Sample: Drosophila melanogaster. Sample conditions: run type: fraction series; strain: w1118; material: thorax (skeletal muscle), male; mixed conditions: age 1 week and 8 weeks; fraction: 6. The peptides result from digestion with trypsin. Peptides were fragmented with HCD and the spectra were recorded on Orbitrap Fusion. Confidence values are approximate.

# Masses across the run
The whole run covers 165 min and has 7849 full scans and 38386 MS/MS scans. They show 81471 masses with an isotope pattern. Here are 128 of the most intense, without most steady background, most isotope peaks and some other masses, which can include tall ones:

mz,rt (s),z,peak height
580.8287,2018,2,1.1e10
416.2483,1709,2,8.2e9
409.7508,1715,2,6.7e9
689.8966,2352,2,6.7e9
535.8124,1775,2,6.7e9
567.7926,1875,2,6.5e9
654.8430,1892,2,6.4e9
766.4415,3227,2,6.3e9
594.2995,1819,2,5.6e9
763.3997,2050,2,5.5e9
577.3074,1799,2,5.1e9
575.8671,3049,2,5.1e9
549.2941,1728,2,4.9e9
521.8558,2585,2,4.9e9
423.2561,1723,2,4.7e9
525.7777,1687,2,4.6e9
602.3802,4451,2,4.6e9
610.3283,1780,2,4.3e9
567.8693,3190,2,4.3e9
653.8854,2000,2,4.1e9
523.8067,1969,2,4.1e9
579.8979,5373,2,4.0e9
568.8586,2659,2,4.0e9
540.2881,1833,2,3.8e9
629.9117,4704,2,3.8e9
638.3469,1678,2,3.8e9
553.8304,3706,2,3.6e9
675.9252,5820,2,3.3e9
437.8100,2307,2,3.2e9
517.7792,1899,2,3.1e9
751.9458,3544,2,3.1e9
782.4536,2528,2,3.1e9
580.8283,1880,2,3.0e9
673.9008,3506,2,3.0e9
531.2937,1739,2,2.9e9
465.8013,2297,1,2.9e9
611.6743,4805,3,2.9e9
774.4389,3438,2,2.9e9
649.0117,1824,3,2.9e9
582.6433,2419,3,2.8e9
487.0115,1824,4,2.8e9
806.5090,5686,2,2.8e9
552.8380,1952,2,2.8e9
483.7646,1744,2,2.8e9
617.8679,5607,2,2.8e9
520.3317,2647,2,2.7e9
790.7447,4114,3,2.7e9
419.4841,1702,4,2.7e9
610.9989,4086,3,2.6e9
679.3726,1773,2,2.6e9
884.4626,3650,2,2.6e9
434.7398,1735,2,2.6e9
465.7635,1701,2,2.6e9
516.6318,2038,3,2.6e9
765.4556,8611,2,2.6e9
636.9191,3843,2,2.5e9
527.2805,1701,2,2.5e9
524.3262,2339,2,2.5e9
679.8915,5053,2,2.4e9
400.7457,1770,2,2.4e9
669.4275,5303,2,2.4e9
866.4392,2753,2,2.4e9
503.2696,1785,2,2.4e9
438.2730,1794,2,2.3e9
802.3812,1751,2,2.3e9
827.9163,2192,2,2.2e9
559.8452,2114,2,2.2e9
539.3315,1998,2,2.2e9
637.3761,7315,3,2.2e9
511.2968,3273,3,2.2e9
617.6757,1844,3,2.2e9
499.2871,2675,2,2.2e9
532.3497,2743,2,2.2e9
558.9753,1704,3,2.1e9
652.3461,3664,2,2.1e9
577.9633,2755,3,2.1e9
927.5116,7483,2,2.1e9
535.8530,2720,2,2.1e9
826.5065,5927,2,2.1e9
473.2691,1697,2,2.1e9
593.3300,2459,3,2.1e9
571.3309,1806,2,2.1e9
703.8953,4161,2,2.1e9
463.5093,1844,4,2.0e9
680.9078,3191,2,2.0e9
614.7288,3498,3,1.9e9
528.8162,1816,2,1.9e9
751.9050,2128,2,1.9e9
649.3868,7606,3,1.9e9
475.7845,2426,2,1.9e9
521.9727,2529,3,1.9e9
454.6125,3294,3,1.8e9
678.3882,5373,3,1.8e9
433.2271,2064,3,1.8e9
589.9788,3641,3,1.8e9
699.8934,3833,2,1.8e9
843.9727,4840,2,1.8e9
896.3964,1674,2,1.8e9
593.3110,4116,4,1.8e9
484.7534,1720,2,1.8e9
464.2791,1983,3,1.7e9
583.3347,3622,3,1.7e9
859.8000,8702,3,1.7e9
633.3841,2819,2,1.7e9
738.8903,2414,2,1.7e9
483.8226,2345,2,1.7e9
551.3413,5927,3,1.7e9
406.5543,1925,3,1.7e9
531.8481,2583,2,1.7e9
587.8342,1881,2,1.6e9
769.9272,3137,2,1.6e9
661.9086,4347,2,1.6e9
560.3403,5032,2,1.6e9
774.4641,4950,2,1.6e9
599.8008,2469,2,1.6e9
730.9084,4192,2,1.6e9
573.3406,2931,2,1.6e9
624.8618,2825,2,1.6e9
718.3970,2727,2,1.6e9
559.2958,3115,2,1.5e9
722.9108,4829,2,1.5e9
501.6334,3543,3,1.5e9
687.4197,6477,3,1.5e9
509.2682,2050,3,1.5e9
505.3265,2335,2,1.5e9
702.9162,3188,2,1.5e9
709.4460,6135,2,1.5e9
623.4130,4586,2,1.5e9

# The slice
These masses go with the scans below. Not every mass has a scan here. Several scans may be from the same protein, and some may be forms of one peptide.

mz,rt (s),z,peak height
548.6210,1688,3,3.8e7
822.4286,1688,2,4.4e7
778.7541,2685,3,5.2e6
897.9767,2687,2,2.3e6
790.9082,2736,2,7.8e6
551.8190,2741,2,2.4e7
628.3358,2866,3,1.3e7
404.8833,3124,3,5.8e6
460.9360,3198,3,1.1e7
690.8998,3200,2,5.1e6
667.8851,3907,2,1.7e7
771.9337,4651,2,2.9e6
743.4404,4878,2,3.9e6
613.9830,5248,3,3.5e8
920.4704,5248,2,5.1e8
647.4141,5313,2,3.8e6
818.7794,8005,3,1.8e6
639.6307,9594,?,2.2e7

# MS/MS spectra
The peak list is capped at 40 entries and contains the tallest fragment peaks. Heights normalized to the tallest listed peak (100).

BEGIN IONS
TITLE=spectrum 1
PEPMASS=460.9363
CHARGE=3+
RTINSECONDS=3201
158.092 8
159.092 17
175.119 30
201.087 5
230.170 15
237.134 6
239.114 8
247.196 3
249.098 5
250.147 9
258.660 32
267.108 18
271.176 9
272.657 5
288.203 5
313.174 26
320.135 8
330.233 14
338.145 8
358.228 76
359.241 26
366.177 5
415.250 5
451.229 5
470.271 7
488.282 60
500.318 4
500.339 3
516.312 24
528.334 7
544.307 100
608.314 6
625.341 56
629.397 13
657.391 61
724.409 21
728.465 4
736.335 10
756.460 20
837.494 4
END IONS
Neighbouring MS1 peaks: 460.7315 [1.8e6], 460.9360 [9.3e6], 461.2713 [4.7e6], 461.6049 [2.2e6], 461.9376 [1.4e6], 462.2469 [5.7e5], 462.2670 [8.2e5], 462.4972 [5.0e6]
Peaks accounted for:
  175.119 y1 +R
  288.203 y2 +L
  359.241 y3 +A
  488.282 y4 +E
  625.341 y5 +H
  313.174 y5++
  724.409 y6 +V
  837.494 y7 +L
  358.228 b1 +[TMT6plex]-Q
  544.307 b2 +W
  657.391 b3 +L
  756.460 b4 +V
  158.092 y1-NH3
  271.176 y2-NH3
  470.271 y4-H2O
  608.314 y5-NH3
  330.233 a1
  516.312 a2
  629.397 a3
  728.465 a4
  201.087 internal EA
  237.134 internal VH
  239.114 internal HE-CO
  249.098 internal HE-H2O
  267.108 internal HE
  320.135 internal HEA-H2O
  338.145 internal HEA
  366.177 internal VHE
  451.229 internal HEAL
  159.092 immonium W
  230.170 tag ion
First choice: [TMT6plex]-QWLVHEALR
Probability correct: 0.99
Protein: GH25853p (Dmel\CG10132, Q9VIU8)

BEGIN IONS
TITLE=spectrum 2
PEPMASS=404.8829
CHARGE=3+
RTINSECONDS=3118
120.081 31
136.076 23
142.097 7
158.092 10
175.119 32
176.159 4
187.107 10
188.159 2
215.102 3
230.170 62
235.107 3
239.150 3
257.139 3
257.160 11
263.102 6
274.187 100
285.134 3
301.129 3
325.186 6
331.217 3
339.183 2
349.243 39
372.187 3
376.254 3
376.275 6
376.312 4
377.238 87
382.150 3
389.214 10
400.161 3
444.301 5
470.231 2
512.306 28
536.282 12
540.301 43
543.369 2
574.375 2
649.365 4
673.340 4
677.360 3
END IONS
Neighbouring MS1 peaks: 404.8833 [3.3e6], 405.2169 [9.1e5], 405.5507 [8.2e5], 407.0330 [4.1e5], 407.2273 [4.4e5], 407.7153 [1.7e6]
Peaks accounted for:
  175.119 y1 +R
  274.187 y2 +V
  389.214 y3 +D
  536.282 y4 +F
  673.340 y5 +H
  377.238 b1 +[TMT6plex]-F
  540.301 b2 +Y
  677.360 b3 +H
  339.183 b3++
  470.231 b5++ +FD
  158.092 y1-NH3
  257.160 y2-NH3
  372.187 y3-NH3
  349.243 a1
  512.306 a2
  649.365 a3
  187.107 internal DV-CO
  215.102 internal DV
  235.107 internal FD-CO
  257.139 internal HF-CO
  263.102 internal FD
  285.134 internal HF
  301.129 internal YH
  400.161 internal HFD
  120.081 immonium F
  136.076 immonium Y
  230.170 tag ion
First choice: [TMT6plex]-FYHFDVR
Probability correct: 0.99
Protein: RH48101p (Dmel\CG17121, Q9VCR9)

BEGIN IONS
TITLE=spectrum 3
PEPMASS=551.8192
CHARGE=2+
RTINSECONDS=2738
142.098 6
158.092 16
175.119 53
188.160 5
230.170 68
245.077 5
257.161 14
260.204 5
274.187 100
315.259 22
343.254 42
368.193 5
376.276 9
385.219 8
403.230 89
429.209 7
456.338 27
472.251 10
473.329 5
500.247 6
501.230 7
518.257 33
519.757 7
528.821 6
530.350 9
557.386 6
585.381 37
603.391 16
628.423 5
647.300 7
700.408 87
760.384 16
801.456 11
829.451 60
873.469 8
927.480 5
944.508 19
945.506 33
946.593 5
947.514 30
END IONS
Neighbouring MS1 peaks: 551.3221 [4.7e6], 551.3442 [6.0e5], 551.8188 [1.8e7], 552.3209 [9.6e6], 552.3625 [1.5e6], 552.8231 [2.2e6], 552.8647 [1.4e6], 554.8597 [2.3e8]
Peaks accounted for:
  175.119 y1 +R
  274.187 y2 +V
  403.230 y3 +E
  518.257 y4 +D
  647.300 y5 +E
  760.384 y6 +L
  343.254 b1 +[TMT6plex]-L
  456.338 b2 +L
  585.381 b3 +E
  700.408 b4 +D
  829.451 b5 +E
  158.092 y1-NH3
  257.161 y2-NH3
  385.219 y3-H2O
  500.247 y4-H2O
  501.230 y4-NH3
  315.259 a1
  557.386 a3
  801.456 a5
  245.077 internal ED
  230.170 tag ion
First choice: [TMT6plex]-LLEDEVR
Probability correct: 0.99
Protein: NADH dehydrogenase [ubiquinone] 1 beta subcomplex subunit 5, mitochondrial (ND-SGDH, Q9VTU2)

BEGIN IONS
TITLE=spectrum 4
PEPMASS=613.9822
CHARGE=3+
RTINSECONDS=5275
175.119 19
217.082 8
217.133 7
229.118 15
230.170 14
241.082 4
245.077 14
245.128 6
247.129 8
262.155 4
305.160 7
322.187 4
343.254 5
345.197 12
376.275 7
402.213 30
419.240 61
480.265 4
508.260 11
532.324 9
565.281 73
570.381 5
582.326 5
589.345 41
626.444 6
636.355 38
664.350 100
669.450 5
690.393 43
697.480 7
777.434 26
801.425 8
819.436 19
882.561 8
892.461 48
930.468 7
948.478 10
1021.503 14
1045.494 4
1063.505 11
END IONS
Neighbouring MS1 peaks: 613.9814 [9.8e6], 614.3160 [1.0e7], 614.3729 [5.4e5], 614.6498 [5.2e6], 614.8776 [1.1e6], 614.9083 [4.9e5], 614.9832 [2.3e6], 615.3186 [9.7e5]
Peaks accounted for:
  175.119 y1 +R
  322.187 y2 +F
  419.240 y3 +P
  532.324 y4 +I
  589.345 y5 +G
  690.393 y6 +T
  819.436 y7 +E
  948.478 y8 +E
  1063.505 y9 +D
  345.197 b1 +[TMT6plex]-D
  508.260 b2 +Y
  565.281 b3 +G
  664.350 b4 +V
  777.434 b5 +L
  892.461 b6 +D
  1021.503 b7 +E
  305.160 y2-NH3
  402.213 y3-NH3
  801.425 y7-H2O
  930.468 y8-H2O
  1045.494 y9-H2O
  480.265 a2
  636.355 a4
  217.082 internal DE-CO
  217.133 internal PF-CO
  229.118 internal LD
  245.077 internal DE
  245.128 internal PF
  230.170 tag ion
First choice: [TMT6plex]-DYGVLDEETGIPFR
Probability correct: 0.99
Protein: Peroxiredoxin 2 (Prx2, Q9V3P0)

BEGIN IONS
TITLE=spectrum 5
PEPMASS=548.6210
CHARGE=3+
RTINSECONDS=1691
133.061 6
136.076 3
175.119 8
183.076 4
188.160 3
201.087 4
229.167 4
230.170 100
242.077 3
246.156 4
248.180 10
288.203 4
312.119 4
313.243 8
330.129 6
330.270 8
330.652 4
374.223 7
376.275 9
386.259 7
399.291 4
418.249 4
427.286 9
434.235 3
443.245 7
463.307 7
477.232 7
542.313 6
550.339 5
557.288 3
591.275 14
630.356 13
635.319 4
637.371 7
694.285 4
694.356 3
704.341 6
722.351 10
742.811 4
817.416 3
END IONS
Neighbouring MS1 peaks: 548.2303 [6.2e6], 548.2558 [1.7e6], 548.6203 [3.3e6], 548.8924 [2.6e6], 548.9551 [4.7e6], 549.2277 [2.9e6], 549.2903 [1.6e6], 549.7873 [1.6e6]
Peaks accounted for:
  376.275 y1 +K[TMT6plex]
  463.307 y2 +S
  550.339 y3 +S
  637.371 y4 +S
  635.319 b5
  722.351 b6 +S
  704.341 b6-H2O
  694.356 a6
  230.170 tag ion
First choice: [TMT6plex]-SSSSGSVGESSSK[TMT6plex]
Probability correct: 0.90
Protein: Keratin, type I cytoskeletal 10 (KRT10, P13645, Homo sapiens) (or a close relative), a common contaminant

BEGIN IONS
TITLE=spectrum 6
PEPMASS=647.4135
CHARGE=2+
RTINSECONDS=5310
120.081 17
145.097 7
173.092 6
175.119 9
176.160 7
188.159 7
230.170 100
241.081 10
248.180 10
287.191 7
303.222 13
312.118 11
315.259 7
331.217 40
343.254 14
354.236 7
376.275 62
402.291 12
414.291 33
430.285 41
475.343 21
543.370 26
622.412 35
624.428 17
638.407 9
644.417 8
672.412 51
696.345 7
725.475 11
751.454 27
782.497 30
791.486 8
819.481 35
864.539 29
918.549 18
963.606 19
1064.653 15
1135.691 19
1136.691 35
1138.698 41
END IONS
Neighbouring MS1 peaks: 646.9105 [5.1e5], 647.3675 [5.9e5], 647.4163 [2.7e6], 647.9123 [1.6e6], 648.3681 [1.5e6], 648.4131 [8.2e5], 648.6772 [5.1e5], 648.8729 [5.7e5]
Peaks accounted for:
  376.275 y1 +K[TMT6plex]
  475.343 y2 +V
  622.412 y3 +F
  751.454 y4 +E
  864.539 y5 +I
  430.285 b2 +[TMT6plex]-SI
  543.370 b3 +I
  672.412 b4 +E
  819.481 b5 +F
  918.549 b6 +V
  402.291 a2
  644.417 a4
  791.486 a5
  638.407 prec-H2O++
  120.081 immonium F
  230.170 tag ion
First choice: [TMT6plex]-SIIEFVK[TMT6plex]
Probability correct: 0.98
Protein: Geranylgeranyl transferase type-2 subunit beta (RabGGTb, Q9XZ68)

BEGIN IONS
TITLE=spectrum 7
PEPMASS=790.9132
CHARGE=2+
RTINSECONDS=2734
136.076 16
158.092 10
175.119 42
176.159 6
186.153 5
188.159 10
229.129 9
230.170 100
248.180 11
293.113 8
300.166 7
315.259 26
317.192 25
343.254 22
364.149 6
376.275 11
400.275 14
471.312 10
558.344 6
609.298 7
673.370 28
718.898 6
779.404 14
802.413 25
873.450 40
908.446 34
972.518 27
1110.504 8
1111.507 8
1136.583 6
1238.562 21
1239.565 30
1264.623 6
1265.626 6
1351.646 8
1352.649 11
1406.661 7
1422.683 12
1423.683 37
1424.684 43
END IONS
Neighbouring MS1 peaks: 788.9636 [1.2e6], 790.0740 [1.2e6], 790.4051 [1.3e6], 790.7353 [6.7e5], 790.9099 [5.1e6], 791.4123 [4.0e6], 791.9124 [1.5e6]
Peaks accounted for:
  175.119 y1 +R
  317.192 y3 +AA
  609.298 y5 +YE
  779.404 y7 +AV
  908.446 y8 +E
  1110.504 y10 +SD
  1238.562 y12 +GA
  343.254 b1 +[TMT6plex]-L
  400.275 b2 +G
  471.312 b3 +A
  558.344 b4 +S
  673.370 b5 +D
  802.413 b6 +E
  873.450 b7 +A
  972.518 b8 +V
  1264.623 b10 +YE
  158.092 y1-NH3
  229.129 y2-NH3
  300.166 y3-NH3
  315.259 a1
  293.113 internal YE
  364.149 internal YEA
  136.076 immonium Y
  230.170 tag ion
  1111.507 y10 isotope
  1239.565 y12 isotope
  1265.626 b10 isotope
First choice: [TMT6plex]-LGASDEAVYEAAR
Probability correct: 0.99
Protein: ATP-binding cassette sub-family B member 6 (Hmt-1, Q9VF20)

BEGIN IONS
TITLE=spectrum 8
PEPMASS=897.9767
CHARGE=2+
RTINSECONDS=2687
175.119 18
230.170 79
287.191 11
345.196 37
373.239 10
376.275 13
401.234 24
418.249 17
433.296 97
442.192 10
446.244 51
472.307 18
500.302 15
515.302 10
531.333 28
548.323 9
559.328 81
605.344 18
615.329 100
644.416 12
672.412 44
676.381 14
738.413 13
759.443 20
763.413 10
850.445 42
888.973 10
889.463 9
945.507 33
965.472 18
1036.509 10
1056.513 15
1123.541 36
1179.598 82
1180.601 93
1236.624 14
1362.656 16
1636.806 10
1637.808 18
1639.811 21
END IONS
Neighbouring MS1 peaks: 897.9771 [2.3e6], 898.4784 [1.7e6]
Peaks accounted for:
  376.275 y1 +K[TMT6plex]
  433.296 y2 +G
  548.323 y3 +D
  605.344 y4 +G
  676.381 y5 +A
  763.413 y6 +S
  850.445 y7 +S
  965.472 y8 +D
  1036.509 y9 +A
  1123.541 y10 +S
  1236.624 y11 +I
  345.196 b1 +[TMT6plex]-D
  446.244 b2 +T
  559.328 b3 +L
  672.412 b4 +I
  759.443 b5 +S
  945.507 b7 +AD
  1362.656 b12
  418.249 a2
  531.333 a3
  644.416 a4
  888.973 prec-H2O++
  889.463 prec-NH3++
  230.170 tag ion
First choice: [TMT6plex]-DTLISADSSAGDGK[TMT6plex]
Probability correct: 0.99
Protein: GH25853p (Dmel\CG10132, Q9VIU8)

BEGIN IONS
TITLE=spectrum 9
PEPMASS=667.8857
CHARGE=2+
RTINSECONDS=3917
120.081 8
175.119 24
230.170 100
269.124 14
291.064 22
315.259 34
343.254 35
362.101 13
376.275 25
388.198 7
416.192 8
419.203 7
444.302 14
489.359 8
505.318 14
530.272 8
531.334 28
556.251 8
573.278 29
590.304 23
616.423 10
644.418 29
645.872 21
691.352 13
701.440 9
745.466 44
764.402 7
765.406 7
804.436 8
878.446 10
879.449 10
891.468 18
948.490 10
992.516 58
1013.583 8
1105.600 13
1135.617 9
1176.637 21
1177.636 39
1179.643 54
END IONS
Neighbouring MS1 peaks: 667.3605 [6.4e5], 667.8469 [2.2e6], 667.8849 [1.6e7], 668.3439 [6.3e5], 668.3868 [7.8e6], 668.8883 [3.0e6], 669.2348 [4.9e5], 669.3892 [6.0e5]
Peaks accounted for:
  175.119 y1 +R
  590.304 y5
  691.352 y6 +T
  804.436 y7 +I
  891.468 y8 +S
  992.516 y9 +T
  343.254 b1 +[TMT6plex]-I
  444.302 b2 +T
  531.334 b3 +S
  644.418 b4 +I
  745.466 b5 +T
  1013.583 b8 +PGN
  419.203 y3-NH3
  573.278 y5-NH3
  315.259 a1
  616.423 a4
  269.124 internal PGN
  416.192 internal PGNF
  120.081 immonium F
  230.170 tag ion
First choice: [TMT6plex]-ITSITPGNFR
Probability correct: 0.99
Protein: Probable cytochrome P450 12b2, mitochondrial (Cyp12b2, Q9V8M2)

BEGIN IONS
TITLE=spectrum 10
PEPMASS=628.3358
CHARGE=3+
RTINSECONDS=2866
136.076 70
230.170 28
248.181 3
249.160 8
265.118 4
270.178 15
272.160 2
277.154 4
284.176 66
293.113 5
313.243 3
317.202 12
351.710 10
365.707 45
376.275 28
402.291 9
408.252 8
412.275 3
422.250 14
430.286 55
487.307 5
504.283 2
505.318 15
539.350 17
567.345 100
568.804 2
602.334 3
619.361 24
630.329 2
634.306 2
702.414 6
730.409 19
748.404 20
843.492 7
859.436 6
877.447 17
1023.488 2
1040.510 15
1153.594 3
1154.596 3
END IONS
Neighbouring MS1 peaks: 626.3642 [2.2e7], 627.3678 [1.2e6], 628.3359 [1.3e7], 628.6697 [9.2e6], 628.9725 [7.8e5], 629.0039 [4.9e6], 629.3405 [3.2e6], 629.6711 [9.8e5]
Peaks accounted for:
  376.275 y1 +K[TMT6plex]
  505.318 y2 +E
  619.361 y3 +N
  748.404 y4 +E
  877.447 y5 +E
  1040.510 y6 +Y
  1153.594 y7 +L
  317.202 b1 +[TMT6plex]-S
  430.286 b2 +L
  567.345 b3 +H
  284.176 b3++
  730.409 b4 +Y
  365.707 b4++
  843.492 b5 +L
  422.250 b5++
  487.307 y2-H2O
  602.334 y3-NH3
  859.436 y5-H2O
  1023.488 y6-NH3
  412.275 b2-H2O
  402.291 a2
  539.350 a3
  702.414 a4
  249.160 internal YL-CO
  265.118 internal YE-CO
  277.154 internal YL
  293.113 internal YE
  136.076 immonium Y
  230.170 tag ion
  1154.596 y7 isotope
First choice: [TMT6plex]-SLHYLYEENEK[TMT6plex]
Probability correct: 0.99
Protein: NADH dehydrogenase [ubiquinone] 1 beta subcomplex subunit 5, mitochondrial (ND-SGDH, Q9VTU2)

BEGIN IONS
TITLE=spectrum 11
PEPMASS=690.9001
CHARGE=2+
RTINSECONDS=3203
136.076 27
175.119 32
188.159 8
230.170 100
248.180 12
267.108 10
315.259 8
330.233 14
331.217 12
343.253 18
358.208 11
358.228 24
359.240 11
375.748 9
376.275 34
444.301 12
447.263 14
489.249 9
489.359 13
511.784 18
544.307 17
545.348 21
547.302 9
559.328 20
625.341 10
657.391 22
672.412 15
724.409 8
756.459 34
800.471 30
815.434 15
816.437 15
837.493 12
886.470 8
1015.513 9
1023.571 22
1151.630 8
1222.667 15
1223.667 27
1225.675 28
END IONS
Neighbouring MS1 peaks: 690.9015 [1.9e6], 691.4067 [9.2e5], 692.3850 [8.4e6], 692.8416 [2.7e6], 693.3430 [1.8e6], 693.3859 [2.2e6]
The same neutral mass as scan 1, at another charge and at about the same time. The peaks in common include scan 1's b2, b3, b4, y1, y3, y5, y6 and y7.
Peaks accounted for:
  175.119 y1 +R
  359.240 y3 +AL
  625.341 y5 +HE
  724.409 y6 +V
  837.493 y7 +L
  1023.571 y8 +W
  358.228 b1 +[TMT6plex]-Q
  544.307 b2 +W
  657.391 b3 +L
  756.459 b4 +V
  447.263 b5++ +H
  511.784 b6++ +E
  547.302 b7++ +A
  330.233 a1
  230.170 tag ion
First choice: [TMT6plex]-QWLVHEALR
Probability correct: 0.99
Protein: GH25853p (Dmel\CG10132, Q9VIU8)

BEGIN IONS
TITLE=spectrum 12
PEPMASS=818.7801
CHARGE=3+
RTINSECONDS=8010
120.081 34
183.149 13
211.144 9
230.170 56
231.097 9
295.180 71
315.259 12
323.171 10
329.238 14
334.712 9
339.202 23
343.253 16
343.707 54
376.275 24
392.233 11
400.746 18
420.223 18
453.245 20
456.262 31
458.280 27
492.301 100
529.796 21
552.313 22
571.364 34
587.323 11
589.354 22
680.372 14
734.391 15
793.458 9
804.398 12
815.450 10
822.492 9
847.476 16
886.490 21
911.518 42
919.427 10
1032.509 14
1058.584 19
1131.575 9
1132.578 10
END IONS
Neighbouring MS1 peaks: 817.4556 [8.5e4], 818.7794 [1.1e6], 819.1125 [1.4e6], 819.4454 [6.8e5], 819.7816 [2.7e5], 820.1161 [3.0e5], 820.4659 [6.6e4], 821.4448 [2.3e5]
Peaks accounted for:
  804.398 y6
  919.427 y7 +D
  1032.509 y8 +L
  1131.575 y9 +V
  343.253 b1 +[TMT6plex]-L
  458.280 b2 +D
  571.364 b3 +L
  815.450 b5 +PM[Oxidation]
  886.490 b6 +A
  822.492 b6-CH4SO
  315.259 a1
  230.170 tag ion
  1132.578 y9 isotope
First choice: [TMT6plex]-LDLPM[Oxidation]APGLGLVLDTVHYER
Probability correct: 0.90
Protein: Pseudouridylate synthase 1 homolog (CG4159-RB, H1UUC7)

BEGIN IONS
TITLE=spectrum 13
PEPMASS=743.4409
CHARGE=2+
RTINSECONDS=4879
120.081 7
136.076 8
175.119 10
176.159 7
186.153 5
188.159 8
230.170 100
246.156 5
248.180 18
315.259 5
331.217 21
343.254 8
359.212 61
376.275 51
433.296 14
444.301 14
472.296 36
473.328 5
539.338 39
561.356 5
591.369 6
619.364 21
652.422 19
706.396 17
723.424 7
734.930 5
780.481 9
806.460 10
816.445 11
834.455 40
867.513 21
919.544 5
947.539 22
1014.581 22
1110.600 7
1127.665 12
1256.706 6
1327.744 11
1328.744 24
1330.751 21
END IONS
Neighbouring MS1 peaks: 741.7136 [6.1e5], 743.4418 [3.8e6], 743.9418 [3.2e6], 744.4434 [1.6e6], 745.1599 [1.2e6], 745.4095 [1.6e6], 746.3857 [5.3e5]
Peaks accounted for:
  376.275 y1 +K[TMT6plex]
  539.338 y2 +Y
  652.422 y3 +I
  780.481 y4 +Q
  867.513 y5 +S
  1014.581 y6 +F
  1127.665 y7 +I
  359.212 b1 +[TMT6plex]-E
  472.296 b2 +I
  619.364 b3 +F
  706.396 b4 +S
  834.455 b5 +Q
  947.539 b6 +I
  1110.600 b7 +Y
  816.445 b5-H2O
  331.217 a1
  444.301 a2
  591.369 a3
  806.460 a5
  919.544 a6
  734.930 prec-NH3++
  120.081 immonium F
  136.076 immonium Y
  230.170 tag ion
First choice: [TMT6plex]-EIFSQIYK[TMT6plex]
Probability correct: 0.99
Protein: Pseudouridylate synthase 1 homolog (CG4159-RB, H1UUC7)

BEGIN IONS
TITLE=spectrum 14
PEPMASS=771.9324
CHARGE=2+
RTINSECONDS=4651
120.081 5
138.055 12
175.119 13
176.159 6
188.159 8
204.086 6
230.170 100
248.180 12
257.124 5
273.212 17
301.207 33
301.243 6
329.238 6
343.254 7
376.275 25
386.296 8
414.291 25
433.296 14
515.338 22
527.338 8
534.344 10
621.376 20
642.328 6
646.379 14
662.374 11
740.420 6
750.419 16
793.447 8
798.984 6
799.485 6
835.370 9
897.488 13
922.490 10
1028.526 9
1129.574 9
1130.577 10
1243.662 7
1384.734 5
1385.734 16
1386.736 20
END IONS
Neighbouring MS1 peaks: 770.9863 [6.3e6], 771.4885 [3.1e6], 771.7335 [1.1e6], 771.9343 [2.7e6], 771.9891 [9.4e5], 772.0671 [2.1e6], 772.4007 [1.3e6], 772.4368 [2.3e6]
Peaks accounted for:
  376.275 y1 +K[TMT6plex]
  433.296 y2 +G
  534.344 y3 +T
  621.376 y4 +S
  750.419 y5 +E
  897.488 y6 +F
  1028.526 y7 +M
  1129.574 y8 +T
  301.207 b1 +[TMT6plex]-A
  414.291 b2 +L
  515.338 b3 +T
  646.379 b4 +M
  793.447 b5 +F
  922.490 b6 +E
  273.212 a1
  386.296 a2
  120.081 immonium F
  230.170 tag ion
  1130.577 y8 isotope
First choice: [TMT6plex]-ALTMFESTGK[TMT6plex]
Probability correct: 0.99
Protein: RE13429p (CG10634, Q8IGW2)

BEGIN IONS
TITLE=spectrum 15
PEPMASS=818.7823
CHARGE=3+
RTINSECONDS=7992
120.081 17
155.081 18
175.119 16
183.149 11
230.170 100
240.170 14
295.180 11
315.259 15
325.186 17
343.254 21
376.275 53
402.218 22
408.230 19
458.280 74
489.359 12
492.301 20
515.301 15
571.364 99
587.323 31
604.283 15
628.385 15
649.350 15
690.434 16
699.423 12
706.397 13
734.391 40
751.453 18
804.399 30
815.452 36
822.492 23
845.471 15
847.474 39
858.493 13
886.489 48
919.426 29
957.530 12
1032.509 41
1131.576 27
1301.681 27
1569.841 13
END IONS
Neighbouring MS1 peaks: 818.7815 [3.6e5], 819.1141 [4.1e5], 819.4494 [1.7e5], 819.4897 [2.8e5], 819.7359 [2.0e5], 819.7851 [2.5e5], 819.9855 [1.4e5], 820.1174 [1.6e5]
Same precursor as scan 12 and at about the same time. Recurring here: that scan's b2, b3, b5, b6, y6, y7, y8 and y9.
Peaks accounted for:
  175.119 y1 +R
  604.283 y4 +HYE
  804.399 y6 +TV
  919.426 y7 +D
  1032.509 y8 +L
  1131.576 y9 +V
  1301.681 y11 +GL
  343.254 b1 +[TMT6plex]-L
  458.280 b2 +D
  571.364 b3 +L
  815.452 b5 +PM[Oxidation]
  886.489 b6 +A
  751.453 b5-CH4SO
  822.492 b6-CH4SO
  315.259 a1
  858.493 a6
  155.081 internal PG
  325.186 internal PGLG
  230.170 tag ion
First choice: [TMT6plex]-LDLPM[Oxidation]APGLGLVLDTVHYER
Probability correct: 0.99
Protein: Pseudouridylate synthase 1 homolog (CG4159-RB, H1UUC7)

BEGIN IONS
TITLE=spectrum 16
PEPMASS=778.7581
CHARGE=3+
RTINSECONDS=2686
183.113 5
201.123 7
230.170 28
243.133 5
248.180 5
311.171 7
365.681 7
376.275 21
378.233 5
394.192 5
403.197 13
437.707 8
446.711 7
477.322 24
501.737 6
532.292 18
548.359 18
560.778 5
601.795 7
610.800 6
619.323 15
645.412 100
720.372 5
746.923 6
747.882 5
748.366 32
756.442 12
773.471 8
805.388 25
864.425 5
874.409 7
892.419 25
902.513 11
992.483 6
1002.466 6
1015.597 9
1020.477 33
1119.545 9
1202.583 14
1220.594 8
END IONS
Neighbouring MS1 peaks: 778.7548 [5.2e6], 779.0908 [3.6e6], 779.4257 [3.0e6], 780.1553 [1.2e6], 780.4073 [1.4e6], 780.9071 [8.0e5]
Peaks accounted for:
  376.275 y1 +K[TMT6plex]
  477.322 y2 +T
  548.359 y3 +A
  645.412 y4 +P
  773.471 y5 +Q
  902.513 y6 +E
  1015.597 y7 +I
  532.292 b3 +[TMT6plex]-SSQ
  619.323 b4 +S
  748.366 b5 +E
  805.388 b6 +G
  892.419 b7 +S
  1020.477 b8 +Q
  1119.545 b9 +V
  1220.594 b10 +T
  756.442 y5-NH3
  378.233 y5-H2O++
  874.409 b7-H2O
  1002.466 b8-H2O
  1202.583 b10-H2O
  720.372 a5
  864.425 a7
  992.483 a8
  183.113 internal VT-H2O
  201.123 internal VT
  243.133 internal IE
  230.170 tag ion
First choice: [TMT6plex]-SSQSEGSQVTVIEQPATK[TMT6plex]
Probability correct: 0.99
Protein: Kank, isoform D (Kank, A8DYE0)

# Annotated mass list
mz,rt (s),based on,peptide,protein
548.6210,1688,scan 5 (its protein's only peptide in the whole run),[TMT6plex]-SSSSGSVGESSSK[TMT6plex],"KRT10 of Homo sapiens (or a close relative), a contaminant (rests on one peptide)"
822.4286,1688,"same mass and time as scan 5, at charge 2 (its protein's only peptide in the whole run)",[TMT6plex]-SSSSGSVGESSSK[TMT6plex],"KRT10 of Homo sapiens (or a close relative), a contaminant (rests on one peptide)"
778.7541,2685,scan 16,[TMT6plex]-SSQSEGSQVTVIEQPATK[TMT6plex],Kank
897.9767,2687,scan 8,[TMT6plex]-DTLISADSSAGDGK[TMT6plex],GH25853p (Q9VIU8)
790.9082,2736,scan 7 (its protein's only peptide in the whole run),[TMT6plex]-LGASDEAVYEAAR,Hmt-1 (rests on one peptide)
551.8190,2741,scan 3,[TMT6plex]-LLEDEVR,ND-SGDH
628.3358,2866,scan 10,[TMT6plex]-SLHYLYEENEK[TMT6plex],ND-SGDH
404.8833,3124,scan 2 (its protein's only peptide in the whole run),[TMT6plex]-FYHFDVR,RH48101p (Q9VCR9) (rests on one peptide)
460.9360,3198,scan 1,[TMT6plex]-QWLVHEALR,GH25853p (Q9VIU8)
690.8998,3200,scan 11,[TMT6plex]-QWLVHEALR,GH25853p (Q9VIU8)
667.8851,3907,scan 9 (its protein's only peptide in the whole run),[TMT6plex]-ITSITPGNFR,Cyp12b2 (rests on one peptide)
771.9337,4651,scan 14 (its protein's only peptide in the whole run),[TMT6plex]-ALTMFESTGK[TMT6plex],RE13429p (Q8IGW2) (rests on one peptide)
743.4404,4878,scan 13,[TMT6plex]-EIFSQIYK[TMT6plex],Pseudouridylate synthase 1 homolog (H1UUC7)
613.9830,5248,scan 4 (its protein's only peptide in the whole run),[TMT6plex]-DYGVLDEETGIPFR,Prx2 (rests on one peptide)
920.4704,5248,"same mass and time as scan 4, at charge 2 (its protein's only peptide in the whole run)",[TMT6plex]-DYGVLDEETGIPFR,Prx2 (rests on one peptide)
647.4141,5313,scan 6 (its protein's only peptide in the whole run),[TMT6plex]-SIIEFVK[TMT6plex],RabGGTb (rests on one peptide)
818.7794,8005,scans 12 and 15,[TMT6plex]-LDLPM[Oxidation]APGLGLVLDTVHYER,Pseudouridylate synthase 1 homolog (H1UUC7)
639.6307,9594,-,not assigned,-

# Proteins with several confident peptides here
- Scans 1, 8 and 11: 2 peptides of GH25853p (Dmel\CG10132, Q9VIU8). These scans cover residues 35-48 and 795-803 of its 1361 residues.
- Scans 3 and 10: 2 peptides of NADH dehydrogenase [ubiquinone] 1 beta subcomplex subunit 5, mitochondrial (ND-SGDH, Q9VTU2). These scans cover residues 127-137 and 142-148 of its 186 residues.
- Scans 12, 13 and 15: 2 peptides of Pseudouridylate synthase 1 homolog (CG4159-RB, H1UUC7). These scans cover residues 365-384 and 414-421 of its 467 residues.